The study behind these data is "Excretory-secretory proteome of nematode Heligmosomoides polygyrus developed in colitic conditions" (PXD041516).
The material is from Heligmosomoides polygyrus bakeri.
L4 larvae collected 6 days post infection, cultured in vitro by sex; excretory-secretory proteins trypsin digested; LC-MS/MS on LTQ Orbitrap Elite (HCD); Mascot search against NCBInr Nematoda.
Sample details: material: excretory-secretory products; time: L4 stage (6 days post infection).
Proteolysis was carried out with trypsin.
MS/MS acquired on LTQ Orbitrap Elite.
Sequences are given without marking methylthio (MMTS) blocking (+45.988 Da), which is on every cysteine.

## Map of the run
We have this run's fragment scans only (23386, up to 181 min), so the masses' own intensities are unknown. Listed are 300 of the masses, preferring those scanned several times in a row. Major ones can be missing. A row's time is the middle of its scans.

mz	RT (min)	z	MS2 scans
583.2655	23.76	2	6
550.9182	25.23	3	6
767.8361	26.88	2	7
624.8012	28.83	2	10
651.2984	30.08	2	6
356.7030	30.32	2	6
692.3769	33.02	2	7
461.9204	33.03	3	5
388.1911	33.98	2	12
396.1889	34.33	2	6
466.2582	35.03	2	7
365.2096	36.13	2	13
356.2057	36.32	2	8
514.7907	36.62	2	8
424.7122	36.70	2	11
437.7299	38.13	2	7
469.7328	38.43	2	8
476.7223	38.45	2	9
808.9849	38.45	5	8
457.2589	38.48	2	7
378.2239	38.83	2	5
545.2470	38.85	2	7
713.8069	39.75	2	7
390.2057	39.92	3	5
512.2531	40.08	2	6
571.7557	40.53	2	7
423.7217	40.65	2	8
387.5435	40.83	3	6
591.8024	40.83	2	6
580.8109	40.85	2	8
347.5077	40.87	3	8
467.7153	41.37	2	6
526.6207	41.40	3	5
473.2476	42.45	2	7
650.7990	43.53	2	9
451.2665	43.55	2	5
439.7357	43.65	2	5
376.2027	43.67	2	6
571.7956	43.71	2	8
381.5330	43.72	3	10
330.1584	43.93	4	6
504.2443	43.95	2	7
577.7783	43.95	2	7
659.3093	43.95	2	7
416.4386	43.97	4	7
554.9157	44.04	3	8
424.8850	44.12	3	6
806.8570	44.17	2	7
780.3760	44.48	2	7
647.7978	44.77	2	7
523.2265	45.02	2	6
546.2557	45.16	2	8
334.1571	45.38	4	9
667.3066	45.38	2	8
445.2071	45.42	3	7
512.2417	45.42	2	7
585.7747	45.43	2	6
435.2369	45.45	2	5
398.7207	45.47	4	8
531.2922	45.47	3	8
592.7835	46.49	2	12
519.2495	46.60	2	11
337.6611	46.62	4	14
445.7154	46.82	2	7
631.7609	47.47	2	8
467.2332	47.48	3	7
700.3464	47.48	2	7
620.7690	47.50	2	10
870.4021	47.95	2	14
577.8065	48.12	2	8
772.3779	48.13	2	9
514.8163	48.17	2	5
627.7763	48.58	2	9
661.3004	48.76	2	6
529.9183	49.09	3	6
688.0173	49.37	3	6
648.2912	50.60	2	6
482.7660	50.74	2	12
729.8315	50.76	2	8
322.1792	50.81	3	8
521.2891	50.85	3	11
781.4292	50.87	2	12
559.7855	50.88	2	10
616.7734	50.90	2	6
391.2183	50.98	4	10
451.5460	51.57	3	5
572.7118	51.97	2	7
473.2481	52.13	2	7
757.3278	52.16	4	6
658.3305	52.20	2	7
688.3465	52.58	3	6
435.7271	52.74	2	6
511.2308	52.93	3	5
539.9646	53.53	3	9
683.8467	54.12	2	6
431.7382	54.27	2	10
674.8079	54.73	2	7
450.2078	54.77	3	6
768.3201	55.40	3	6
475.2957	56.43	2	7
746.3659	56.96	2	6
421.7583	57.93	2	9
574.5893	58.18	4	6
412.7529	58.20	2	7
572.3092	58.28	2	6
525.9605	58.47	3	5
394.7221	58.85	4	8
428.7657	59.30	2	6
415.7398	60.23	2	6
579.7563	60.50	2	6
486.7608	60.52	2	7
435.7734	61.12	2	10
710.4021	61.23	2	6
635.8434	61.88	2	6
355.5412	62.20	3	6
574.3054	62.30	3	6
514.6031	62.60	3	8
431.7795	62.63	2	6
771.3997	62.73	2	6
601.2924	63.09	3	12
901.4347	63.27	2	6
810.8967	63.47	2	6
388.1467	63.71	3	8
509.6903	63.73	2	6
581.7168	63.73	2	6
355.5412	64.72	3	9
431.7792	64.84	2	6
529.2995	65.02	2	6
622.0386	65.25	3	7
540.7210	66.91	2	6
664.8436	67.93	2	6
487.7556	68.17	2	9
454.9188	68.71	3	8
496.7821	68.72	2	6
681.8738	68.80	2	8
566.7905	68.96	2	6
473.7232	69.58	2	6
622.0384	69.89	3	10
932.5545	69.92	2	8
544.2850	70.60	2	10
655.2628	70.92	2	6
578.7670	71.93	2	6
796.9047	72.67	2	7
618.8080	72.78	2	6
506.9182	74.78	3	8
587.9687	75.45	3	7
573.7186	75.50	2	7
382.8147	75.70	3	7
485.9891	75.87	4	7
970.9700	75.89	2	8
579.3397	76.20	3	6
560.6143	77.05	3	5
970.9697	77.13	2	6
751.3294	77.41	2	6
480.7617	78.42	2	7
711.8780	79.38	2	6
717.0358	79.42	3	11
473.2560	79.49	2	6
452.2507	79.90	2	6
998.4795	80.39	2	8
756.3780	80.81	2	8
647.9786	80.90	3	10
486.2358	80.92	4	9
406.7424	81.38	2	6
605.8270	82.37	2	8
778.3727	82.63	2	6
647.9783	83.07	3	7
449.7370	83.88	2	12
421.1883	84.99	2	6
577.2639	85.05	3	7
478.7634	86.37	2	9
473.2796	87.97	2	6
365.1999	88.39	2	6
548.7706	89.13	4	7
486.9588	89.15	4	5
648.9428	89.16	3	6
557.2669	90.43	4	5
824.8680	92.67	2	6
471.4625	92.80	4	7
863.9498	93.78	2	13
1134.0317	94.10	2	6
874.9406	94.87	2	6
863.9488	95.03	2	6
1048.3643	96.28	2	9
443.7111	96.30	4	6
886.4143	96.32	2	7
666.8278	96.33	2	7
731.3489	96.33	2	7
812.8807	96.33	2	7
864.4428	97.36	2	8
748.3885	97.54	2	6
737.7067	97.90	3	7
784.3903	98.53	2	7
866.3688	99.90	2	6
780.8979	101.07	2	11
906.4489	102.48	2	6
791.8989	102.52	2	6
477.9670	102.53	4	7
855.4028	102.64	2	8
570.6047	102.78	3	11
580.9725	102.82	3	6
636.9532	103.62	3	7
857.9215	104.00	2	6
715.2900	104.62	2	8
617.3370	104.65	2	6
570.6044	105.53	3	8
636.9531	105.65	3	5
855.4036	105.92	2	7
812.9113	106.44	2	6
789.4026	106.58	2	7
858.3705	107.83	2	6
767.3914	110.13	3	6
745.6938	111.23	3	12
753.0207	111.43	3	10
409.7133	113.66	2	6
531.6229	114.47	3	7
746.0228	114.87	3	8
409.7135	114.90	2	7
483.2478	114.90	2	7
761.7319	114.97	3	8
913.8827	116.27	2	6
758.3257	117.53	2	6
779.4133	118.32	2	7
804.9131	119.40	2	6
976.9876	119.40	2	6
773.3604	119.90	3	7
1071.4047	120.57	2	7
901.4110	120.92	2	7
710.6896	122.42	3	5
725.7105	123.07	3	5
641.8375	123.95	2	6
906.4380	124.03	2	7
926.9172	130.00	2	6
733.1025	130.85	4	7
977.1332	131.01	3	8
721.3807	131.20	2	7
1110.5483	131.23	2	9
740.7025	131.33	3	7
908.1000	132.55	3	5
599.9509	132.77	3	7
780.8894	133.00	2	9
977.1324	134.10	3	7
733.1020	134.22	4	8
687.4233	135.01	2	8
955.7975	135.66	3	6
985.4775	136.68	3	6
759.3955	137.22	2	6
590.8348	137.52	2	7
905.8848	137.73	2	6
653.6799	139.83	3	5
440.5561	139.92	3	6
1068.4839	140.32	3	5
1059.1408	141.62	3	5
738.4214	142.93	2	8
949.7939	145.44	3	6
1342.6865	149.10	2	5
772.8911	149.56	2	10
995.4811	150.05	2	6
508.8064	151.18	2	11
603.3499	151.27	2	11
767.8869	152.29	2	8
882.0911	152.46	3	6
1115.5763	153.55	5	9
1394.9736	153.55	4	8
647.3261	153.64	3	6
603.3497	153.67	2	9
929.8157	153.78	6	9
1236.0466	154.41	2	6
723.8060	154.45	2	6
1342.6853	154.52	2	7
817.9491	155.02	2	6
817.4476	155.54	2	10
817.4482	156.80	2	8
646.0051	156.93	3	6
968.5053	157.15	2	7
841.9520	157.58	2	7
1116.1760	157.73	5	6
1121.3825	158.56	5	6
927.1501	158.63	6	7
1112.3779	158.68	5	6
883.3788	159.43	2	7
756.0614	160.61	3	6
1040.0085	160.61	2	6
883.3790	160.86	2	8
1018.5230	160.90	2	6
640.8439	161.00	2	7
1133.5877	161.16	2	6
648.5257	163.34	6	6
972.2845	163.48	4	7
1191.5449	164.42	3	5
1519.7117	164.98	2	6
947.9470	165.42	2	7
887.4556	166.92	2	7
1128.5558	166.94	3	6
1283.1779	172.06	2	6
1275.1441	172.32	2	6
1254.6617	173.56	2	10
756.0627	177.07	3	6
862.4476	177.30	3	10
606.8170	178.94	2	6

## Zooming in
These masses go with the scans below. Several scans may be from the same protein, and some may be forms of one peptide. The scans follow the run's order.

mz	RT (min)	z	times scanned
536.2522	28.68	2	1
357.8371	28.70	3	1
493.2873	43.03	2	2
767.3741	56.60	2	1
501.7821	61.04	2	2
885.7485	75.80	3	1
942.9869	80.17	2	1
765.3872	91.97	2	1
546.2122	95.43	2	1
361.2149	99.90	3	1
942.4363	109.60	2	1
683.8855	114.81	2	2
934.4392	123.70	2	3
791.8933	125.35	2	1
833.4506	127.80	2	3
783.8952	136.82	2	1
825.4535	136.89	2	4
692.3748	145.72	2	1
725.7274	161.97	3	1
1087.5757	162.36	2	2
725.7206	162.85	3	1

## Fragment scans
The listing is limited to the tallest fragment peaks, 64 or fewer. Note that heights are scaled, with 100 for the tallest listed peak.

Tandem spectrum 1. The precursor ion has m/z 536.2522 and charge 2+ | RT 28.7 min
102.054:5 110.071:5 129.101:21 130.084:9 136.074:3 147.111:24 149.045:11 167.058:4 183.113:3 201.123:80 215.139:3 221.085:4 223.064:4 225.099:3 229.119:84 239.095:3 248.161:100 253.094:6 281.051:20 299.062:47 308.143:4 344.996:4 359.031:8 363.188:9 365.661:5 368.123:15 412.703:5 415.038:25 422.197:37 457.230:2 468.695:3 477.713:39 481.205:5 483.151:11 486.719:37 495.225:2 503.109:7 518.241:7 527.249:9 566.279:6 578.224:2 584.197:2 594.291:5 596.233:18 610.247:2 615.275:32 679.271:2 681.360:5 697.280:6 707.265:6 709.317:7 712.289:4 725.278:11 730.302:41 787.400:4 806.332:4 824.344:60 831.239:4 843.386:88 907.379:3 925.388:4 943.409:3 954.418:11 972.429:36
Best match: VELDHDDTK
Certainty: 99%
Alternative assignments: n/a
Source protein: NTR domain-containing protein (HPBE_LOCUS16109, A0A183G3U2)
Fragment ions: 102.05 [imm E], 110.07 [imm H], 129.10 [y1-H2O+], 147.11 [y1+], 201.12 [a2+], 225.10 [internal DH-CO], 229.12 [b2+], 248.16 [y2+], 253.09 [internal DH], 308.14 [y5++], 363.19 [y3+], 368.12 [internal DHD], 422.20 [y7++], 457.23 [b4+], 477.71 [y8-H2O++], 481.21 [internal LDHD], 483.15 [internal DHDD], 486.72 [y8++], 495.23 [internal ELDH], 527.25 [prec-H2O++], 594.29 [b5+], 615.28 [y5+], 709.32 [b6+], 712.29 [y6-H2O+], 730.30 [y6+], 806.33 [b7-H2O+], 824.34 [b7+], 843.39 [y7+], 907.38 [b8-H2O+], 925.39 [b8+], 954.42 [y8-H2O+], 972.43 [y8+]

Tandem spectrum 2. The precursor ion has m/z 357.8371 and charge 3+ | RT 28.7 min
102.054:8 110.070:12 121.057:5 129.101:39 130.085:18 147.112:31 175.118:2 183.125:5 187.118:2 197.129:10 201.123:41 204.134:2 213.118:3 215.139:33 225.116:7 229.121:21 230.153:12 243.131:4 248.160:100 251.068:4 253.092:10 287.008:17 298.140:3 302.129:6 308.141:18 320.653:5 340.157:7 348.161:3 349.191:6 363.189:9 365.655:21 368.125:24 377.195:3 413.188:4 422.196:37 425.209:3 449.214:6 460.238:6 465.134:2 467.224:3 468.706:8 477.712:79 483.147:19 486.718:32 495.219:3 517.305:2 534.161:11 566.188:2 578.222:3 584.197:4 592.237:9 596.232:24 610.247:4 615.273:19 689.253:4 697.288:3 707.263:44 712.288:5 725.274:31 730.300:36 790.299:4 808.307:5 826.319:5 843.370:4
The same neutral mass as scan 1, in a different charge state and at about the same time. Recurring here: scan 1's y1+, y2+, y3+, y5+, y5++, y6+, y7++ and y8++.
Best match: VELDHDDTK
Certainty: 99%
Alternative assignments: n/a
Source protein: NTR domain-containing protein (HPBE_LOCUS16109, A0A183G3U2)
Fragment ions: 102.05 [imm E], 110.07 [imm H], 129.10 [y1-H2O+], 130.09 [y1-NH3+], 147.11 [y1+], 201.12 [a2+], 229.12 [b2+], 230.15 [y2-H2O+], 248.16 [y2+], 253.09 [internal DH], 308.14 [y5++], 363.19 [y3+], 365.66 [y6++], 413.19 [y7-H2O++], 422.20 [y7++], 477.71 [y8-H2O++], 483.15 [internal DHDD], 486.72 [y8++], 495.22 [internal ELDH], 615.27 [y5+], 712.29 [y6-H2O+], 730.30 [y6+]

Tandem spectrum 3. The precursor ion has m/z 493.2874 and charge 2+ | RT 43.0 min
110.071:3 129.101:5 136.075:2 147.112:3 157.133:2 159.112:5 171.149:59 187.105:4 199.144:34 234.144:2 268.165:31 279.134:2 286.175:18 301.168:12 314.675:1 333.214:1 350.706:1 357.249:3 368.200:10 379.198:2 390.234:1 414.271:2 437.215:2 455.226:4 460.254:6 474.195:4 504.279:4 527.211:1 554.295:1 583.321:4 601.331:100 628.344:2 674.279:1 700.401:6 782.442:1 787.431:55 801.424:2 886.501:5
Best match: VVSVPGGGVSK
Certainty: 99%
Alternative assignments: n/a
Source protein: NTR domain-containing protein (HPBE_LOCUS16109, A0A183G3U2)
Fragment ions: 129.10 [y1-H2O+], 147.11 [y1+], 171.15 [a2+], 199.14 [b2+], 234.14 [y2+], 268.17 [b3-H2O+], 286.18 [b3+], 301.17 [y7++], 333.21 [y3+], 350.71 [y8++], 390.23 [y4+], 455.23 [internal PGGGVS], 504.28 [y6+], 583.32 [y7-H2O+], 601.33 [y7+], 700.40 [y8+], 787.43 [y9+], 886.50 [y10+]

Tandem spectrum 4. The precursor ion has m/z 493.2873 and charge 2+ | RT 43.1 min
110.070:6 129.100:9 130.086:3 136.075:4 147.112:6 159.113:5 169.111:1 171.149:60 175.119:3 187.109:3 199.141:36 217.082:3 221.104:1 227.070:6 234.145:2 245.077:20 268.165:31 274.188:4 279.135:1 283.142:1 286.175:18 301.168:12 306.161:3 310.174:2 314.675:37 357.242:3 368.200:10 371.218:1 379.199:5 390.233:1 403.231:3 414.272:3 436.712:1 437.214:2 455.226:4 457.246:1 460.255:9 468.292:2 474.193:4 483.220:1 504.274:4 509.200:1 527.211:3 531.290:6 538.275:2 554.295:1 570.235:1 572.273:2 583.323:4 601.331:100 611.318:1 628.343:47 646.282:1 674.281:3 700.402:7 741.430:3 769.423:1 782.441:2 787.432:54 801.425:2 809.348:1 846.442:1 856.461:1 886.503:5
The same precursor as scan 3 and at about the same time. Recurring here: that scan's y2+, y4+, y6+, y7+, y7++, y8+, y9+ and y10+.
Best match: VVSVPGGGVSK
Certainty: 99%
Alternative assignments: n/a
Source protein: NTR domain-containing protein (HPBE_LOCUS16109, A0A183G3U2)
Fragment ions: 129.10 [y1-H2O+], 130.09 [y1-NH3+], 147.11 [y1+], 159.11 [internal VS-CO], 171.15 [a2+], 187.11 [internal VS], 199.14 [b2+], 234.15 [y2+], 268.17 [b3-H2O+], 286.18 [b3+], 301.17 [y7++], 390.23 [y4+], 455.23 [internal PGGGVS], 504.27 [y6+], 583.32 [y7-H2O+], 601.33 [y7+], 700.40 [y8+], 769.42 [y9-H2O+], 787.43 [y9+], 886.50 [y10+]

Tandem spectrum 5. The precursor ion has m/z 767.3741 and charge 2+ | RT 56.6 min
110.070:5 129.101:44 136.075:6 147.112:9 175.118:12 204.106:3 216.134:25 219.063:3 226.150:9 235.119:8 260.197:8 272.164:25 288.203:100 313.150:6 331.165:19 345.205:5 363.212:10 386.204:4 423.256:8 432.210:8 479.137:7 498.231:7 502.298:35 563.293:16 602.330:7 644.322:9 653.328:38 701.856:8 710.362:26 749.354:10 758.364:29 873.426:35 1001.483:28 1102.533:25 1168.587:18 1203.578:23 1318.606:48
Best match: SKDTTQYFYQPR
Certainty: 90%
Alternative assignments: n/a
Source protein: NTR domain-containing protein (HPBE_LOCUS16109, A0A183G3U2)
Fragment ions: 136.08 [imm Y], 175.12 [y1+], 216.13 [b2+], 313.15 [b3-H2O+], 331.17 [b3+], 432.21 [b4+], 563.29 [y4+], 710.36 [y5+], 758.36 [prec-H2O++], 873.43 [y6+], 1001.48 [y7+], 1102.53 [y8+], 1203.58 [y9+], 1318.61 [y10+]

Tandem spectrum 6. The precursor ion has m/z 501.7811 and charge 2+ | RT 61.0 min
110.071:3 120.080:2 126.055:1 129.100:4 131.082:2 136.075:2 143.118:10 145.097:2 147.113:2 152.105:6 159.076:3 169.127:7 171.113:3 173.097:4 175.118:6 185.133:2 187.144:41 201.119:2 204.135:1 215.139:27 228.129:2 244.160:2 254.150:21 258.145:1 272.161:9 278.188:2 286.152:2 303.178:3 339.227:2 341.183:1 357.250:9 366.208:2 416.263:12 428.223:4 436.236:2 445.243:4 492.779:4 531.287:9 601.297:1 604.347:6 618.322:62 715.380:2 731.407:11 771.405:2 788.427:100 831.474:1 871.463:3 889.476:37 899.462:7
Best match: LTGISDLQR
Certainty: 99%
Alternative assignments: n/a
Source protein: NTR domain-containing protein (HPBE_LOCUS16109, A0A183G3U2)
Fragment ions: 131.08 [internal TG-CO], 143.12 [internal GI-CO], 159.08 [internal TG], 171.11 [internal GI], 175.12 [y1+], 187.14 [a2+], 215.14 [b2+], 254.15 [b3-H2O+], 258.15 [internal GIS], 272.16 [b3+], 286.15 [y2-NH3+], 303.18 [y2+], 366.21 [y6++], 416.26 [y3+], 436.24 [y8-H2O++], 445.24 [y8++], 492.78 [prec-H2O++], 531.29 [y4+], 601.30 [y5-NH3+], 618.32 [y5+], 731.41 [y6+], 771.41 [y7-NH3+], 788.43 [y7+], 871.46 [y8-H2O+], 889.48 [y8+]

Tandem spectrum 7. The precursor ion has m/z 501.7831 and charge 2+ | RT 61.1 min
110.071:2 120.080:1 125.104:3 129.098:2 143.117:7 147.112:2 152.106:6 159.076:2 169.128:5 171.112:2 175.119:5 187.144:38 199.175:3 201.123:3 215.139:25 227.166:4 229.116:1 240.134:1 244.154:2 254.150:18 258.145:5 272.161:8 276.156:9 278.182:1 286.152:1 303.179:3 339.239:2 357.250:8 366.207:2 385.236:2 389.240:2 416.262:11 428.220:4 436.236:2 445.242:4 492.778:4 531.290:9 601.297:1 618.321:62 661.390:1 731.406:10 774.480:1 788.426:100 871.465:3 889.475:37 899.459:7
Same precursor as scan 6 and at about the same time. The peaks in common include that scan's y3+, y4+, y5+, y6+, y6++, y7+, y8+ and y8++.
Best match: LTGISDLQR
Certainty: 99%
Alternative assignments: n/a
Source protein: NTR domain-containing protein (HPBE_LOCUS16109, A0A183G3U2)
Fragment ions: 143.12 [internal GI-CO], 159.08 [internal TG], 171.11 [internal GI], 175.12 [y1+], 187.14 [a2+], 201.12 [internal IS], 215.14 [b2+], 229.12 [internal DL], 240.13 [internal GIS-H2O], 254.15 [b3-H2O+], 258.15 [internal GIS], 272.16 [b3+], 286.15 [y2-NH3+], 303.18 [y2+], 366.21 [y6++], 416.26 [y3+], 436.24 [y8-H2O++], 445.24 [y8++], 492.78 [prec-H2O++], 531.29 [y4+], 601.30 [y5-NH3+], 618.32 [y5+], 731.41 [y6+], 788.43 [y7+], 871.47 [y8-H2O+], 889.48 [y8+]

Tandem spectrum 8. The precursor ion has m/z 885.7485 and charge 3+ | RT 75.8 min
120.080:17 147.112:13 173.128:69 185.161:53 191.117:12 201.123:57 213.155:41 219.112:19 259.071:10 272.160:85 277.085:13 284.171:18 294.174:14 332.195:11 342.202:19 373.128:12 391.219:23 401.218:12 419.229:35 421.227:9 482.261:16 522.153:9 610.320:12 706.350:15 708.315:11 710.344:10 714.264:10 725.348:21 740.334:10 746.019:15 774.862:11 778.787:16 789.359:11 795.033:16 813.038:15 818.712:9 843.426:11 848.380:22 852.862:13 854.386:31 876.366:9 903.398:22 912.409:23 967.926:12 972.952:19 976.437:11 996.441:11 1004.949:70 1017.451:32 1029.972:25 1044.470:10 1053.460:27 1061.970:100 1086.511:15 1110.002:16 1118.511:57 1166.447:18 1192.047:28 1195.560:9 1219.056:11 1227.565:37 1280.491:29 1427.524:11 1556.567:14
Best match: SIAFLNGQQM[Oxidation]ETGAFAEHGEVHHK via the M+1 peak
Certainty: 90%
Alternative assignments: n/a
Source protein: NTR domain-containing protein (HPBE_LOCUS16109, A0A183G3U2)
Fragment ions: 120.08 [imm F], 147.11 [y1+], 173.13 [a2+], 191.12 [internal AF-CO], 201.12 [b2+], 219.11 [internal AF], 272.16 [b3+], 277.09 [internal M[Oxidation]E], 284.17 [y2+], 332.20 [internal IAF], 401.22 [b4-H2O+], 419.23 [b4+], 421.23 [y3+], 710.34 [y13++], 774.86 [y14++], 795.03 [y21+++], 818.71 [y22+++], 843.43 [y7+], 848.38 [y15++], 903.40 [y16-H2O++], 912.41 [y16++], 967.93 [y17-NH3++], 972.95 [y18-CH4SO++], 976.44 [y17++], 996.44 [y18-NH3++], 1004.95 [y18++], 1029.97 [y19-CH4SO++], 1053.46 [y19-NH3++], 1061.97 [y19++], 1086.51 [y20-CH4SO++], 1110.00 [y20-NH3++], 1118.51 [y20++], 1192.05 [y21++], 1195.56 [y22-CH4SO++], 1219.06 [y22-NH3++], 1227.57 [y22++]

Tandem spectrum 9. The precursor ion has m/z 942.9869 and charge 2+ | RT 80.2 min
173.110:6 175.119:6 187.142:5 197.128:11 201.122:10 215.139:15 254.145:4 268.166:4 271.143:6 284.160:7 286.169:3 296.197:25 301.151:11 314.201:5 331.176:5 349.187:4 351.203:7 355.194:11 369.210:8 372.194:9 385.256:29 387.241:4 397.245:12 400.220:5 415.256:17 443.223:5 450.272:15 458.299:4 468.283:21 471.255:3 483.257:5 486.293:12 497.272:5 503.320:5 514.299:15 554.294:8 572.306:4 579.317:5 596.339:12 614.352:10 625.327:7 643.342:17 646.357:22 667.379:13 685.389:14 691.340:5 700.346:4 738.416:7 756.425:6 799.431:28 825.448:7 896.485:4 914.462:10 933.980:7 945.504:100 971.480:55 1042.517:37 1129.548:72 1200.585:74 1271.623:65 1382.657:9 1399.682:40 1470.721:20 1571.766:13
Best match: LTVTAQAASAGDGVEEPLR
Certainty: 99%
Alternative assignments: n/a
Source protein: NTR domain-containing protein (HPBE_LOCUS16109, A0A183G3U2)
Fragment ions: 175.12 [y1+], 187.14 [a2+], 197.13 [b2-H2O+], 201.12 [internal TV], 215.14 [b2+], 296.20 [b3-H2O+], 301.15 [internal TAQ], 385.26 [y3+], 397.25 [b4-H2O+], 400.22 [internal VTAQ], 415.26 [b4+], 458.30 [a5+], 468.28 [b5-H2O+], 486.29 [b5+], 497.27 [y4-NH3+], 514.30 [y4+], 596.34 [b6-H2O+], 614.35 [b6+], 625.33 [y5-H2O+], 643.34 [y5+], 667.38 [b7-H2O+], 685.39 [b7+], 691.34 [y14-H2O++], 700.35 [y14++], 738.42 [b8-H2O+], 756.43 [b8+], 799.43 [y7+], 825.45 [b9-H2O+], 896.49 [b10-H2O+], 914.46 [y8+], 933.98 [prec-H2O++], 971.48 [y9+], 1042.52 [y10+], 1129.55 [y11+], 1200.59 [y12+], 1271.62 [y13+], 1382.66 [y14-NH3+], 1399.68 [y14+], 1470.72 [y15+], 1571.77 [y16+]

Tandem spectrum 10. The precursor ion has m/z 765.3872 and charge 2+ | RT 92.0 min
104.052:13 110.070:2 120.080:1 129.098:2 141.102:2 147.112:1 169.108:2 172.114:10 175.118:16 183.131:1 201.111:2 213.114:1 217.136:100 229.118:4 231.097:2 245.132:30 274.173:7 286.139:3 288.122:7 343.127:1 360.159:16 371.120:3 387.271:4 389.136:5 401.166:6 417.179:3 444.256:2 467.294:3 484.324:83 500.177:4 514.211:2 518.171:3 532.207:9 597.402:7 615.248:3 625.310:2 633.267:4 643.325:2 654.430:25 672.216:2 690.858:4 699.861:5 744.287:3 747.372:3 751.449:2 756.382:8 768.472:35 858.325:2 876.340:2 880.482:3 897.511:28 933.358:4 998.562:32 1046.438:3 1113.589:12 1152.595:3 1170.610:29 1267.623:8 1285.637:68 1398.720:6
Best match: MLDGDTENGLPLVR
Certainty: 99%
Alternative assignments: n/a
Source protein: NTR domain-containing protein (HPBE_LOCUS16109, A0A183G3U2)
Fragment ions: 104.05 [imm M], 175.12 [y1+], 217.14 [a2+], 229.12 [internal LD], 231.10 [internal TE], 245.13 [b2+], 286.14 [internal LDG], 360.16 [b3+], 387.27 [y3+], 401.17 [internal LDGD], 417.18 [b4+], 467.29 [y4-NH3+], 484.32 [y4+], 532.21 [b5+], 597.40 [y5+], 615.25 [b6-H2O+], 643.33 [y12++], 654.43 [y6+], 690.86 [y13-H2O++], 699.86 [y13++], 744.29 [b7-H2O+], 751.45 [y7-NH3+], 756.38 [prec-H2O++], 768.47 [y7+], 858.33 [b8-H2O+], 876.34 [b8+], 880.48 [y8-NH3+], 897.51 [y8+], 933.36 [b9+], 998.56 [y9+], 1046.44 [b10+], 1113.59 [y10+], 1152.60 [y11-H2O+], 1170.61 [y11+], 1267.62 [y12-H2O+], 1285.64 [y12+], 1398.72 [y13+]

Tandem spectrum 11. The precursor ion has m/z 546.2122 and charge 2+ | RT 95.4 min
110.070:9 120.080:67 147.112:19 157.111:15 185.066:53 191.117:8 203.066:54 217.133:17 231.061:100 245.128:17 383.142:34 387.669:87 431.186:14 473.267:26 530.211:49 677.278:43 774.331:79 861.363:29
Best match: DDSPFFCSK
Certainty: 99%
Alternative assignments: n/a
Source protein: NTR domain-containing protein (HPBE_LOCUS16109, A0A183G3U2)
Fragment ions: 120.08 [imm F], 147.11 [y1+], 203.07 [a2+], 217.13 [internal PF-CO], 231.06 [b2+], 245.13 [internal PF], 383.14 [y3+], 387.67 [y6++], 431.19 [y7++], 530.21 [y4+], 677.28 [y5+], 774.33 [y6+], 861.36 [y7+]

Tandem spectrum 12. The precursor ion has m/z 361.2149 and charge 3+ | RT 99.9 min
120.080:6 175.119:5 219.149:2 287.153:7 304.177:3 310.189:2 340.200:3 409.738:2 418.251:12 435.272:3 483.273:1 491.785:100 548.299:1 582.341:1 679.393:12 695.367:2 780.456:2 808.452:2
Best match: VFRPFFIR
Certainty: 99%
Alternative assignments: n/a
Source protein: NTR domain-containing protein (HPBE_LOCUS16109, A0A183G3U2)
Fragment ions: 120.08 [imm F], 175.12 [y1+], 219.15 [a2+], 304.18 [internal FR], 340.20 [y5++], 409.74 [y6-NH3++], 418.25 [y6++], 435.27 [y3+], 483.27 [b4-NH3+], 491.79 [y7++], 548.30 [internal FRPF], 582.34 [y4+], 679.39 [y5+]

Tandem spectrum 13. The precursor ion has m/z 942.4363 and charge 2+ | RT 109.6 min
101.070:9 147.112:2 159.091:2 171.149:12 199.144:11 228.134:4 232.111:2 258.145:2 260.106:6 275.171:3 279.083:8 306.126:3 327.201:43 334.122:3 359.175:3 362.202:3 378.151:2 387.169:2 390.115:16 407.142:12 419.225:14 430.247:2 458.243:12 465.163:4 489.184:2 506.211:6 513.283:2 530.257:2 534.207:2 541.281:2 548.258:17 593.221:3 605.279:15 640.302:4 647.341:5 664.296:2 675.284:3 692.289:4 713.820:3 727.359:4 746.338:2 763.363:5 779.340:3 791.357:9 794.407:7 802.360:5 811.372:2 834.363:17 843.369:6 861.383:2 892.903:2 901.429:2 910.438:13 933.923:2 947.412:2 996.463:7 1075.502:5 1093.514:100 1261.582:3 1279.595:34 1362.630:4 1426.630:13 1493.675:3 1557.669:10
Best match: VVQMM[Oxidation]WPSDFVEGSQK
Certainty: 99%
Alternative assignments: n/a
Source protein: NTR domain-containing protein (HPBE_LOCUS16109, A0A183G3U2)
Fragment ions: 101.07 [imm Q], 147.11 [y1+], 159.09 [imm W], 171.15 [a2+], 199.14 [b2+], 228.13 [internal VQ], 232.11 [internal QM-CO], 258.15 [y2-NH3+], 260.11 [internal QM], 275.17 [y2+], 279.08 [internal MM[Oxidation]], 306.13 [internal M[Oxidation]W-CO], 327.20 [b3+], 334.12 [internal M[Oxidation]W], 359.18 [internal VQM], 362.20 [y3+], 407.14 [internal QMM[Oxidation]], 419.23 [y4+], 430.25 [a4+], 458.24 [b4+], 465.16 [internal MM[Oxidation]W], 506.21 [internal VQMM[Oxidation]], 530.26 [y5-H2O+], 541.28 [b5-CH4SO+], 593.22 [internal QMM[Oxidation]W], 605.28 [b5+], 640.30 [y11++], 647.34 [y6+], 713.82 [y12++], 727.36 [b6-CH4SO+], 763.36 [a6+], 779.34 [y13++], 791.36 [b6+], 794.41 [y7+], 811.37 [y14-CH4SO++], 834.36 [y14-H2O++], 843.37 [y14++], 892.90 [y15++], 910.44 [prec-CH4SO++], 933.92 [prec-NH3++], 996.46 [y9+], 1075.50 [y10-H2O+], 1093.51 [y10+], 1261.58 [y11-H2O+], 1279.60 [y11+], 1362.63 [y12-CH4SO+], 1426.63 [y12+], 1493.68 [y13-CH4SO+], 1557.67 [y13+]

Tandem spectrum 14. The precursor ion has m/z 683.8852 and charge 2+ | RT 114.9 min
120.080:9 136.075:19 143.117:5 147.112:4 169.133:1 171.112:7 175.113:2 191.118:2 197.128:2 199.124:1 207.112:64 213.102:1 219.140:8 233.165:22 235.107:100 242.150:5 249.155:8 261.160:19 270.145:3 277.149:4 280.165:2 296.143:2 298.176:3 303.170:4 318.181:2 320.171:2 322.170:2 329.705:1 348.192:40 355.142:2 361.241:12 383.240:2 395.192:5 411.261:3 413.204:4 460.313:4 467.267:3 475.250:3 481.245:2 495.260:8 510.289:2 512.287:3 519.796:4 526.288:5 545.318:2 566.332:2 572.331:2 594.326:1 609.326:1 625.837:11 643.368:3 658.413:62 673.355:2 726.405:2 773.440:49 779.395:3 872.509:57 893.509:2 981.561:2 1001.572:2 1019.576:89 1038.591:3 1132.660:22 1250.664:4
Best match: AYIFVDPTVLTK
Certainty: 99%
Alternative assignments: n/a
Source protein: NTR domain-containing protein (HPBE_LOCUS16109, A0A183G3U2)
Fragment ions: 120.08 [imm F], 136.08 [imm Y], 147.11 [y1+], 207.11 [a2+], 233.17 [internal IF-CO], 235.11 [b2+], 261.16 [internal IF], 280.17 [internal PTV-H2O], 298.18 [internal PTV], 348.19 [b3+], 361.24 [y3+], 411.26 [internal PTVL], 413.20 [internal VDPT], 460.31 [y4+], 467.27 [a4+], 495.26 [b4+], 510.29 [y9++], 566.33 [a5+], 594.33 [b5+], 658.41 [y6+], 773.44 [y7+], 872.51 [y8+], 1001.57 [y9-H2O+], 1019.58 [y9+], 1132.66 [y10+]

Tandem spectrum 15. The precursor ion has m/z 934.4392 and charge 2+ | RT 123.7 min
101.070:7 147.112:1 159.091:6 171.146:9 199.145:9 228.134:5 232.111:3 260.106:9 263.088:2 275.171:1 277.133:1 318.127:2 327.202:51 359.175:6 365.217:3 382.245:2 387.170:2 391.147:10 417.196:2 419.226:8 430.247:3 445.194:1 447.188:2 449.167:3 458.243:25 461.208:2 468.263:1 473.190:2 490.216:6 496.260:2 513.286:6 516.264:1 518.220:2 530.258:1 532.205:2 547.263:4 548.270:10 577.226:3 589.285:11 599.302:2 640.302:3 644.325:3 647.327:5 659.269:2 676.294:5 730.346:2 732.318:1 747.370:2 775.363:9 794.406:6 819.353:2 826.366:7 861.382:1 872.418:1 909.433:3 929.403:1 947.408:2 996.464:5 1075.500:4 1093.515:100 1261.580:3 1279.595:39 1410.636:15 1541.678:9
Compared with scan 13, the neutral mass is about 15.99 Da lighter. Shared peaks include that scan's y1+, y2+, y4+, y7+, y9+, y10+, y11+ and y11++. Shifted by that mass: scan 13's b5+ to 589.29, b6+ to 775.36, y12+ to 1410.64, y13+ to 1541.68.
Best match: VVQMMWPSDFVEGSQK
Certainty: 99%
Alternative assignments: n/a
Source protein: NTR domain-containing protein (HPBE_LOCUS16109, A0A183G3U2)
Fragment ions: 101.07 [imm Q], 147.11 [y1+], 159.09 [imm W], 199.15 [b2+], 228.13 [internal VQ], 232.11 [internal QM-CO], 260.11 [internal QM], 263.09 [internal MM], 275.17 [y2+], 318.13 [internal MW], 327.20 [b3+], 359.18 [internal VQM], 391.15 [internal QMM], 419.23 [y4+], 430.25 [a4+], 447.19 [internal PSDF], 449.17 [internal MMW], 458.24 [b4+], 490.22 [internal VQMM], 530.26 [y5-H2O+], 547.26 [y10++], 548.27 [y5+], 577.23 [internal QMMW], 589.29 [b5+], 640.30 [y11++], 747.37 [a6+], 775.36 [b6+], 794.41 [y7+], 826.37 [y14-H2O++], 872.42 [b7+], 909.43 [y8+], 996.46 [y9+], 1075.50 [y10-H2O+], 1093.52 [y10+], 1261.58 [y11-H2O+], 1279.60 [y11+], 1410.64 [y12+], 1541.68 [y13+]

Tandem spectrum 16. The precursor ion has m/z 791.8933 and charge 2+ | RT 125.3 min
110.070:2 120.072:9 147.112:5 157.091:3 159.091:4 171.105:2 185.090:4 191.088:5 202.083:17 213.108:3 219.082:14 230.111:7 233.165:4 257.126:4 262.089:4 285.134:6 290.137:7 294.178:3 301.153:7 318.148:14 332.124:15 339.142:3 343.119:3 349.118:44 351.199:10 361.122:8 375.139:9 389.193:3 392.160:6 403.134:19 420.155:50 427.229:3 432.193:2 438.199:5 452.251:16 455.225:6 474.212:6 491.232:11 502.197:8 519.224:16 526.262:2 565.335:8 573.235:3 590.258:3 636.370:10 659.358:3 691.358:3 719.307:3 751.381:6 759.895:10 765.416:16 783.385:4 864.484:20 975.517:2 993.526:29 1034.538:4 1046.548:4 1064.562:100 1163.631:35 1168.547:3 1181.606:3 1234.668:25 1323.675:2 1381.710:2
Best match: SNM[Oxidation]AVAEVEALTGFK
Certainty: 99%
Alternative assignments: n/a
Source protein: NTR domain-containing protein (HPBE_LOCUS16109, A0A183G3U2)
Fragment ions: 147.11 [y1+], 202.08 [b2+], 219.08 [internal M[Oxidation]A], 294.18 [y2+], 318.15 [internal M[Oxidation]AV], 349.12 [b3+], 351.20 [y3+], 392.16 [a4+], 420.16 [b4+], 432.19 [internal NM[Oxidation]AV], 452.25 [y4+], 455.23 [b5-CH4SO+], 491.23 [a5+], 502.20 [b5-NH3+], 519.22 [b5+], 526.26 [b6-CH4SO+], 565.34 [y5+], 573.24 [b6-NH3+], 590.26 [b6+], 636.37 [y6+], 659.36 [y13-CH4SO++], 691.36 [y13++], 719.31 [b7+], 759.90 [prec-CH4SO++], 765.42 [y7+], 783.39 [prec-NH3++], 864.48 [y8+], 975.52 [y9-H2O+], 993.53 [y9+], 1046.55 [y10-H2O+], 1064.56 [y10+], 1163.63 [y11+], 1234.67 [y12+], 1381.71 [y13+]

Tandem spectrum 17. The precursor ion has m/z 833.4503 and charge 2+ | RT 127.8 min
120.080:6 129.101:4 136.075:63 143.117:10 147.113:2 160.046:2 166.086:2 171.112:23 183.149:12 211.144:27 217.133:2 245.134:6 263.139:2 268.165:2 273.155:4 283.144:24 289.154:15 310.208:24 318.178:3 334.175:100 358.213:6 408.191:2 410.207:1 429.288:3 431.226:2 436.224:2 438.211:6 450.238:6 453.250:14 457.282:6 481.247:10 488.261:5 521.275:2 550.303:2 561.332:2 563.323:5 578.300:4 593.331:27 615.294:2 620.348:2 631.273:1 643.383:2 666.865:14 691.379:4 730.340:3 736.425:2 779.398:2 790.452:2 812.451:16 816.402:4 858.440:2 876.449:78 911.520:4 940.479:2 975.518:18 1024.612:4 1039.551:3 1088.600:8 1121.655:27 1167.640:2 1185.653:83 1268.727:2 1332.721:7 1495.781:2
Best match: AVYFPIVPSEIGM[Oxidation]VK
Certainty: 99%
Alternative assignments: n/a
Source protein: NTR domain-containing protein (HPBE_LOCUS16109, A0A183G3U2)
Fragment ions: 120.08 [imm F], 129.10 [y1-H2O+], 136.08 [imm Y], 143.12 [a2+], 147.11 [y1+], 171.11 [b2+], 183.15 [internal PI-CO], 211.14 [internal PI], 263.14 [internal VY], 334.18 [b3+], 358.21 [internal FPI], 408.19 [internal YFP], 410.21 [internal VYF], 450.24 [y4+], 453.25 [a4+], 457.28 [internal FPIV], 481.25 [b4+], 488.26 [y9++], 521.28 [internal YFPI], 550.30 [a5+], 561.33 [y11-CH4SO++], 563.32 [y5+], 578.30 [b5+], 593.33 [y11++], 631.27 [internal PSEIGM[Oxidation]], 666.87 [y12++], 691.38 [b6+], 779.40 [y7+], 790.45 [b7+], 812.45 [y8-CH4SO+], 858.44 [y8-H2O+], 876.45 [y8+], 911.52 [y9-CH4SO+], 975.52 [y9+], 1088.60 [y10+], 1121.66 [y11-CH4SO+], 1167.64 [y11-H2O+], 1185.65 [y11+], 1268.73 [y12-CH4SO+], 1332.72 [y12+], 1495.78 [y13+]

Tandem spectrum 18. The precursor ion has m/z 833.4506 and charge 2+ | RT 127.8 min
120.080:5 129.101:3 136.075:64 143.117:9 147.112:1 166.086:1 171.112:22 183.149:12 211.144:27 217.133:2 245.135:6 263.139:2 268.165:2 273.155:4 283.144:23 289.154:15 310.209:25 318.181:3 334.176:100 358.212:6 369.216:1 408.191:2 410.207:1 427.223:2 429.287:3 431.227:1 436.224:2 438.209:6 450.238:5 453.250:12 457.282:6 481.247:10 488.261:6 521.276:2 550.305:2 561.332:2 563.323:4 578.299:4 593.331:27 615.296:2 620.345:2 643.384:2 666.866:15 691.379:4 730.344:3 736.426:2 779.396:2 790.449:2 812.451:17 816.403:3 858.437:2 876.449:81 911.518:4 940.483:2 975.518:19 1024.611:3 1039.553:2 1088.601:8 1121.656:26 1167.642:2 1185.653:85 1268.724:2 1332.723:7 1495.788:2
Same precursor as scan 17 and at about the same time. The peaks in common include scan 17's y9+, y9++, y10+, y11+, y11++, y12+, y12++ and y13+.
Best match: AVYFPIVPSEIGM[Oxidation]VK
Certainty: 99%
Alternative assignments: n/a
Source protein: NTR domain-containing protein (HPBE_LOCUS16109, A0A183G3U2)
Fragment ions: 120.08 [imm F], 129.10 [y1-H2O+], 136.08 [imm Y], 143.12 [a2+], 147.11 [y1+], 171.11 [b2+], 183.15 [internal PI-CO], 211.14 [internal PI], 263.14 [internal VY], 334.18 [b3+], 358.21 [internal FPI], 408.19 [internal YFP], 410.21 [internal VYF], 450.24 [y4+], 453.25 [a4+], 457.28 [internal FPIV], 481.25 [b4+], 488.26 [y9++], 521.28 [internal YFPI], 550.31 [a5+], 561.33 [y11-CH4SO++], 563.32 [y5+], 578.30 [b5+], 593.33 [y11++], 666.87 [y12++], 691.38 [b6+], 779.40 [y7+], 790.45 [b7+], 812.45 [y8-CH4SO+], 858.44 [y8-H2O+], 876.45 [y8+], 911.52 [y9-CH4SO+], 975.52 [y9+], 1088.60 [y10+], 1121.66 [y11-CH4SO+], 1167.64 [y11-H2O+], 1185.65 [y11+], 1268.72 [y12-CH4SO+], 1332.72 [y12+], 1495.79 [y13+]

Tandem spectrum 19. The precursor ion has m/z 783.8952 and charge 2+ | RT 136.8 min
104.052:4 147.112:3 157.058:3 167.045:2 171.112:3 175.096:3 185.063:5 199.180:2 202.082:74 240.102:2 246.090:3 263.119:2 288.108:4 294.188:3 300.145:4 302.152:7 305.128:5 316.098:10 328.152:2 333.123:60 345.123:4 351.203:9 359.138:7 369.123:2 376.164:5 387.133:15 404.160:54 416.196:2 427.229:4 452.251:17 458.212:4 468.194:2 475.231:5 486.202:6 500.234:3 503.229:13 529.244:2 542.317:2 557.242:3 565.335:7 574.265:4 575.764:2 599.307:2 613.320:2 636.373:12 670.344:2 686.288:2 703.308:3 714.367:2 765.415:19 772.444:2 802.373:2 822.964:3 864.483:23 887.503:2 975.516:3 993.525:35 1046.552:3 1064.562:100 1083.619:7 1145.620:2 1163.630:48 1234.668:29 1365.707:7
Compared with scan 16, this peptide measures about 16.00 Da lighter. The peaks in common include scan 16's y5+, y6+, y7+, y8+, y9+, y10+, y11+ and y12+. Shifted by that mass: scan 16's b3+ to 333.12, b4+ to 404.16, b5+ to 503.23, b6+ to 574.27, b7+ to 703.31.
Best match: SNMAVAEVEALTGFK
Certainty: 99%
Alternative assignments: n/a
Source protein: NTR domain-containing protein (HPBE_LOCUS16109, A0A183G3U2)
Fragment ions: 104.05 [imm M], 147.11 [y1+], 171.11 [internal AV], 202.08 [b2+], 246.09 [internal NM], 302.15 [internal MAV], 305.13 [a3+], 316.10 [b3-NH3+], 333.12 [b3+], 351.20 [y3+], 376.16 [a4+], 387.13 [b4-NH3+], 404.16 [b4+], 416.20 [internal NMAV], 452.25 [y4+], 475.23 [a5+], 486.20 [b5-NH3+], 503.23 [b5+], 557.24 [b6-NH3+], 565.34 [y5+], 574.27 [b6+], 636.37 [y6+], 686.29 [b7-NH3+], 703.31 [b7+], 765.42 [y7+], 802.37 [b8+], 864.48 [y8+], 975.52 [y9-H2O+], 993.53 [y9+], 1046.55 [y10-H2O+], 1064.56 [y10+], 1145.62 [y11-H2O+], 1163.63 [y11+], 1234.67 [y12+], 1365.71 [y13+]

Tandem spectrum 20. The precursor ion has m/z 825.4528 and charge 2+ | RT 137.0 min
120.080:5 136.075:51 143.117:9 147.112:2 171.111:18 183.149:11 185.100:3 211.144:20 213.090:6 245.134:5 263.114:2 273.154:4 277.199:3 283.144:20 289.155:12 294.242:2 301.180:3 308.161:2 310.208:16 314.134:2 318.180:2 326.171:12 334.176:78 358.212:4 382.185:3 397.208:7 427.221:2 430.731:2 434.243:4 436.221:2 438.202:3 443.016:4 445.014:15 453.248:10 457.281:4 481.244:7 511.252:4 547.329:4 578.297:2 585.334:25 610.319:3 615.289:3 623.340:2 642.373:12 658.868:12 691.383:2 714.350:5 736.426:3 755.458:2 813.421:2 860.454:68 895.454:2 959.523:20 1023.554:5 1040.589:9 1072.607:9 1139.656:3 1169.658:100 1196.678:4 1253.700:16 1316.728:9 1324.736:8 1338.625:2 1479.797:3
Compared with scan 17, this peptide measures about 15.99 Da lighter. Shared peaks include that scan's b2+, b3+, b4+, b5+, b6+ and y1+. Shifted by that mass: that scan's y4+ to 434.24, y5+ to 547.33, y8+ to 860.45, y9+ to 959.52, y10+ to 1072.61.
Best match: AVYFPIVPSEIGMVK
Certainty: 99%
Alternative assignments: n/a
Source protein: NTR domain-containing protein (HPBE_LOCUS16109, A0A183G3U2)
Fragment ions: 120.08 [imm F], 136.08 [imm Y], 143.12 [a2+], 147.11 [y1+], 171.11 [b2+], 183.15 [internal PI-CO], 211.14 [internal PI], 314.13 [internal PSE], 334.18 [b3+], 358.21 [internal FPI], 427.22 [internal PSEI], 430.73 [y8++], 434.24 [y4+], 453.25 [a4+], 457.28 [internal FPIV], 481.24 [b4+], 547.33 [y5+], 578.30 [b5+], 585.33 [y11++], 623.34 [internal PIVPSE], 658.87 [y12++], 691.38 [b6+], 860.45 [y8+], 959.52 [y9+], 1072.61 [y10+], 1169.66 [y11+], 1316.73 [y12+], 1479.80 [y13+]

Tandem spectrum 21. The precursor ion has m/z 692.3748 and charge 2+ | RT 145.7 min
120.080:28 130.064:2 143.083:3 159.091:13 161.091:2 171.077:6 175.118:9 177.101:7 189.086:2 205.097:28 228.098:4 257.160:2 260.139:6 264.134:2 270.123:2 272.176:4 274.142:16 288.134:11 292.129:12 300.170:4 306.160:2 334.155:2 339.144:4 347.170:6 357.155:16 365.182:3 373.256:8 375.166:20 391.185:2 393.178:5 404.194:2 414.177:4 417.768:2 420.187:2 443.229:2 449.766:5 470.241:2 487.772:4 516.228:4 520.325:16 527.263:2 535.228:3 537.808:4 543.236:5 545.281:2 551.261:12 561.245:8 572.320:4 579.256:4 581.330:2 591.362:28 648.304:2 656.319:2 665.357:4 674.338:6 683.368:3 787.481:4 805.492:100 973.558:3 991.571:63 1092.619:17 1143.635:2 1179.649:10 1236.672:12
Best match: FGSTWLTAFVVR
Certainty: 99%
Alternative assignments: n/a
Source protein: NTR domain-containing protein (HPBE_LOCUS16109, A0A183G3U2)
Fragment ions: 120.08 [imm F], 159.09 [imm W], 161.09 [internal ST-CO], 171.08 [internal ST-H2O], 175.12 [y1+], 177.10 [a2+], 189.09 [internal ST], 205.10 [b2+], 257.16 [y2-NH3+], 260.14 [internal TW-CO], 264.13 [a3+], 270.12 [internal TW-H2O], 272.18 [internal WL-CO], 288.13 [internal TW], 292.13 [b3+], 300.17 [internal WL], 365.18 [a4+], 373.26 [y3+], 375.17 [b4-H2O+], 393.18 [b4+], 487.77 [y8-NH3++], 520.33 [y4+], 537.81 [y9-H2O++], 551.26 [a5+], 561.25 [b5-H2O+], 579.26 [b5+], 581.33 [y10-H2O++], 591.36 [y5+], 683.37 [prec-H2O++], 787.48 [y7-H2O+], 805.49 [y7+], 973.56 [y8-H2O+], 991.57 [y8+], 1092.62 [y9+], 1179.65 [y10+], 1236.67 [y11+]

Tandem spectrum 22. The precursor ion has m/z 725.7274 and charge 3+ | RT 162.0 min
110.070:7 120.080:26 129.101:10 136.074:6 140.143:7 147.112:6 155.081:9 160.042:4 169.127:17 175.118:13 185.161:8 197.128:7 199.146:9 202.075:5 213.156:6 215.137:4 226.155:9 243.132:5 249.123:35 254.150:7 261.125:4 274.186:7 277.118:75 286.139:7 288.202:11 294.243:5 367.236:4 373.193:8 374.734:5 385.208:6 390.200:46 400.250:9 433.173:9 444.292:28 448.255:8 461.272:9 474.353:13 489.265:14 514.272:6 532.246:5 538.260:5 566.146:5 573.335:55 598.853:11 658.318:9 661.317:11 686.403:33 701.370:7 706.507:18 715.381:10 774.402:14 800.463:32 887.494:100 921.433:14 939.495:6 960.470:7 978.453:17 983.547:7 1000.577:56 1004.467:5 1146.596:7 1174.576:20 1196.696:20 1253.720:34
Best match: FELVGDIM[Oxidation]GPVLSNIEGLVR via the M+1 peak
Certainty: 90%
Alternative assignments: n/a
Source protein: NTR domain-containing protein (HPBE_LOCUS16109, A0A183G3U2)
Fragment ions: 120.08 [imm F], 155.08 [internal GP], 175.12 [y1+], 197.13 [internal PV], 215.14 [internal EL-CO], 243.13 [internal EL], 249.12 [a2+], 254.15 [internal GPV], 261.13 [internal IM[Oxidation]], 274.19 [y2+], 277.12 [b2+], 286.14 [internal GDI], 367.24 [internal GPVL], 385.21 [internal LVGD], 390.20 [b3+], 433.17 [internal GDIM[Oxidation]], 444.29 [y4+], 461.27 [a4+], 489.27 [b4+], 573.34 [y5+], 598.85 [y11++], 661.32 [b6+], 774.40 [b7+], 800.46 [y7+], 887.49 [y8+], 921.43 [b8+], 978.45 [b9+], 983.55 [y9-NH3+], 1000.58 [y9+], 1174.58 [b11+], 1196.70 [y11+], 1253.72 [y12+]

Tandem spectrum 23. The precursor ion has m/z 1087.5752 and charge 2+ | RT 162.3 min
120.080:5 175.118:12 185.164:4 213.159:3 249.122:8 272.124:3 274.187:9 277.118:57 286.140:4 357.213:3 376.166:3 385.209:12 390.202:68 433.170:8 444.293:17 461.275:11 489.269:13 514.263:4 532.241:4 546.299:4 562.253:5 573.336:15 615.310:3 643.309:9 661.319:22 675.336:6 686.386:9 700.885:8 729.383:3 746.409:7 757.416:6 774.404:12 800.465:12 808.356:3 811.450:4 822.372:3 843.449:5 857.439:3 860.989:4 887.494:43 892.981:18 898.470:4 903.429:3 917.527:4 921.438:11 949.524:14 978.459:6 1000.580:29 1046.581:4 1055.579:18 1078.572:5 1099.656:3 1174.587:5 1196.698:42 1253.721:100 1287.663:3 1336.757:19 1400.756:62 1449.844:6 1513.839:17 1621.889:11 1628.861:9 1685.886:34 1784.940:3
Best match: FELVGDIM[Oxidation]GPVLSNIEGLVR
Certainty: 99%
Alternative assignments: n/a
Source protein: NTR domain-containing protein (HPBE_LOCUS16109, A0A183G3U2)
Fragment ions: 120.08 [imm F], 175.12 [y1+], 185.16 [internal LV-CO], 213.16 [internal LV], 249.12 [a2+], 272.12 [internal VGD], 274.19 [y2+], 277.12 [b2+], 286.14 [internal GDI], 385.21 [internal LVGD], 390.20 [b3+], 444.29 [y4+], 461.28 [a4+], 489.27 [b4+], 573.34 [y5+], 643.31 [b6-H2O+], 661.32 [b6+], 700.89 [y13++], 746.41 [a7+], 774.40 [b7+], 800.47 [y7+], 811.45 [y16-CH4SO++], 843.45 [y16++], 857.44 [b8-CH4SO+], 887.49 [y8+], 892.98 [y17++], 903.43 [b8-H2O+], 917.53 [y18-CH4SO++], 921.44 [b8+], 949.52 [y18++], 978.46 [b9+], 1000.58 [y9+], 1055.58 [prec-CH4SO++], 1078.57 [prec-H2O++], 1099.66 [y10+], 1174.59 [b11+], 1196.70 [y11+], 1253.72 [y12+], 1287.66 [b12+], 1336.76 [y13-CH4SO+], 1400.76 [y13+], 1449.84 [y14-CH4SO+], 1513.84 [y14+], 1621.89 [y16-CH4SO+], 1628.86 [y15+], 1685.89 [y16+]

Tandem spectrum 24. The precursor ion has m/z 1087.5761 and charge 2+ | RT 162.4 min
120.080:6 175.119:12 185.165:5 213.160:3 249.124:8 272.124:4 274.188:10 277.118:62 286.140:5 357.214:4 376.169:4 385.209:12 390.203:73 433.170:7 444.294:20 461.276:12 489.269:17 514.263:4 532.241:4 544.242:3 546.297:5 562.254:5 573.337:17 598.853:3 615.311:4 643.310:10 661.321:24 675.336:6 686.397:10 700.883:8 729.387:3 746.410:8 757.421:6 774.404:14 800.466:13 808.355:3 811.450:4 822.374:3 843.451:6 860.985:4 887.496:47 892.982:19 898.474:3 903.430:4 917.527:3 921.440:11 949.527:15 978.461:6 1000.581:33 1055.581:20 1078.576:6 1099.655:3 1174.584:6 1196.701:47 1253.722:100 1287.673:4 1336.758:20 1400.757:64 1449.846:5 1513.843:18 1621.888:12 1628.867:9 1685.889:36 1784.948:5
The same precursor as scan 23 and at about the same time. Recurring here: scan 23's y13+, y13++, y14+, y15+, y16+, y16++, y17++ and y18++.
Best match: FELVGDIM[Oxidation]GPVLSNIEGLVR
Certainty: 99%
Alternative assignments: n/a
Source protein: NTR domain-containing protein (HPBE_LOCUS16109, A0A183G3U2)
Fragment ions: 120.08 [imm F], 175.12 [y1+], 185.17 [internal LV-CO], 213.16 [internal LV], 249.12 [a2+], 272.12 [internal VGD], 274.19 [y2+], 277.12 [b2+], 286.14 [internal GDI], 385.21 [internal LVGD], 390.20 [b3+], 444.29 [y4+], 461.28 [a4+], 489.27 [b4+], 546.30 [b5+], 573.34 [y5+], 598.85 [y11++], 643.31 [b6-H2O+], 661.32 [b6+], 700.88 [y13++], 746.41 [a7+], 757.42 [y14++], 774.40 [b7+], 800.47 [y7+], 811.45 [y16-CH4SO++], 843.45 [y16++], 860.99 [y17-CH4SO++], 887.50 [y8+], 892.98 [y17++], 903.43 [b8-H2O+], 917.53 [y18-CH4SO++], 921.44 [b8+], 949.53 [y18++], 978.46 [b9+], 1000.58 [y9+], 1055.58 [prec-CH4SO++], 1078.58 [prec-H2O++], 1099.66 [y10+], 1174.58 [b11+], 1196.70 [y11+], 1253.72 [y12+], 1287.67 [b12+], 1336.76 [y13-CH4SO+], 1400.76 [y13+], 1449.85 [y14-CH4SO+], 1513.84 [y14+], 1621.89 [y16-CH4SO+], 1628.87 [y15+], 1685.89 [y16+], 1784.95 [y17+]

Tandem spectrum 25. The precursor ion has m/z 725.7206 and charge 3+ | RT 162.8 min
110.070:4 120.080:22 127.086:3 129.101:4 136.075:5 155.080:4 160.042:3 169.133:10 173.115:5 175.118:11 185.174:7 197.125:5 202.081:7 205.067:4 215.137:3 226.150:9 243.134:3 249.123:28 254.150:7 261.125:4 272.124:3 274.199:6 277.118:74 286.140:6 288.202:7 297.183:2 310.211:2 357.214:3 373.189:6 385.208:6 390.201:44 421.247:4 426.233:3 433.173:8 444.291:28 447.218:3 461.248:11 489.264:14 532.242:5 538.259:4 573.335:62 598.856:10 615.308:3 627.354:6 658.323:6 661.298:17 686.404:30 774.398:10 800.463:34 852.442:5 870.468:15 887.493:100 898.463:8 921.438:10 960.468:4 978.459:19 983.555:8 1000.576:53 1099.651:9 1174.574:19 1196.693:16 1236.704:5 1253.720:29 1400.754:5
Best match: FELVGDIM[Oxidation]GPVLSNIEGLVR via the M+1 peak
Certainty: 99%
Alternative assignments: n/a
Source protein: NTR domain-containing protein (HPBE_LOCUS16109, A0A183G3U2)
Fragment ions: 120.08 [imm F], 127.09 [internal GP-CO], 155.08 [internal GP], 175.12 [y1+], 202.08 [internal SN], 215.14 [internal EL-CO], 243.13 [internal EL], 249.12 [a2+], 254.15 [internal GPV], 261.13 [internal IM[Oxidation]], 272.12 [internal VGD], 277.12 [b2+], 286.14 [internal GDI], 310.21 [internal PVL], 385.21 [internal LVGD], 390.20 [b3+], 433.17 [internal GDIM[Oxidation]], 444.29 [y4+], 489.26 [b4+], 573.34 [y5+], 598.86 [y11++], 627.35 [y12++], 774.40 [b7+], 800.46 [y7+], 870.47 [y8-NH3+], 887.49 [y8+], 921.44 [b8+], 978.46 [b9+], 983.56 [y9-NH3+], 1000.58 [y9+], 1099.65 [y10+], 1174.57 [b11+], 1196.69 [y11+], 1236.70 [y12-NH3+], 1253.72 [y12+], 1400.75 [y13+]

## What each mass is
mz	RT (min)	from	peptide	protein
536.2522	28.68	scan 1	VELDHDDTK	NTR domain-containing protein (A0A183G3U2)
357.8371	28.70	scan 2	VELDHDDTK	NTR domain-containing protein (A0A183G3U2)
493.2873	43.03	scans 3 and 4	VVSVPGGGVSK	NTR domain-containing protein (A0A183G3U2)
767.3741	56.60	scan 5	SKDTTQYFYQPR	NTR domain-containing protein (A0A183G3U2)
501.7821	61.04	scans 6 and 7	LTGISDLQR	NTR domain-containing protein (A0A183G3U2)
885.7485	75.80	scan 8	SIAFLNGQQM[Oxidation]ETGAFAEHGEVHHK via the M+1 peak	NTR domain-containing protein (A0A183G3U2)
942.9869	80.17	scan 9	LTVTAQAASAGDGVEEPLR	NTR domain-containing protein (A0A183G3U2)
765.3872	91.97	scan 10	MLDGDTENGLPLVR	NTR domain-containing protein (A0A183G3U2)
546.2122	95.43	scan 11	DDSPFFCSK	NTR domain-containing protein (A0A183G3U2)
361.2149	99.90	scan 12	VFRPFFIR	NTR domain-containing protein (A0A183G3U2)
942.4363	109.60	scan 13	VVQMM[Oxidation]WPSDFVEGSQK	NTR domain-containing protein (A0A183G3U2)
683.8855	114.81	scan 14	AYIFVDPTVLTK	NTR domain-containing protein (A0A183G3U2)
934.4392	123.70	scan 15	VVQMMWPSDFVEGSQK	NTR domain-containing protein (A0A183G3U2)
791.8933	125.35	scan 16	SNM[Oxidation]AVAEVEALTGFK	NTR domain-containing protein (A0A183G3U2)
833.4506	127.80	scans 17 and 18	AVYFPIVPSEIGM[Oxidation]VK	NTR domain-containing protein (A0A183G3U2)
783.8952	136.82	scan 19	SNMAVAEVEALTGFK	NTR domain-containing protein (A0A183G3U2)
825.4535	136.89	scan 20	AVYFPIVPSEIGMVK	NTR domain-containing protein (A0A183G3U2)
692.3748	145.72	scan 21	FGSTWLTAFVVR	NTR domain-containing protein (A0A183G3U2)
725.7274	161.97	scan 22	FELVGDIM[Oxidation]GPVLSNIEGLVR via the M+1 peak	NTR domain-containing protein (A0A183G3U2)
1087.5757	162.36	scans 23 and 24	FELVGDIM[Oxidation]GPVLSNIEGLVR	NTR domain-containing protein (A0A183G3U2)
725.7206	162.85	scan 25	FELVGDIM[Oxidation]GPVLSNIEGLVR via the M+1 peak	NTR domain-containing protein (A0A183G3U2)

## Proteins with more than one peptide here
- Scans 1, 2, 3, 4, 5, 6, 7, 8, 9, 10, 11, 12, 13, 14, 15, 16, 17, 18, 19, 20, 21, 22, 23, 24 and 25: 15 peptides of NTR domain-containing protein (HPBE_LOCUS16109, A0A183G3U2). These scans cover residues 132-139, 204-248, 275-290, 293-312, 379-390, 397-432, 517-528, 543-556, 655-663, 689-703 and 712-729 of its 791 residues.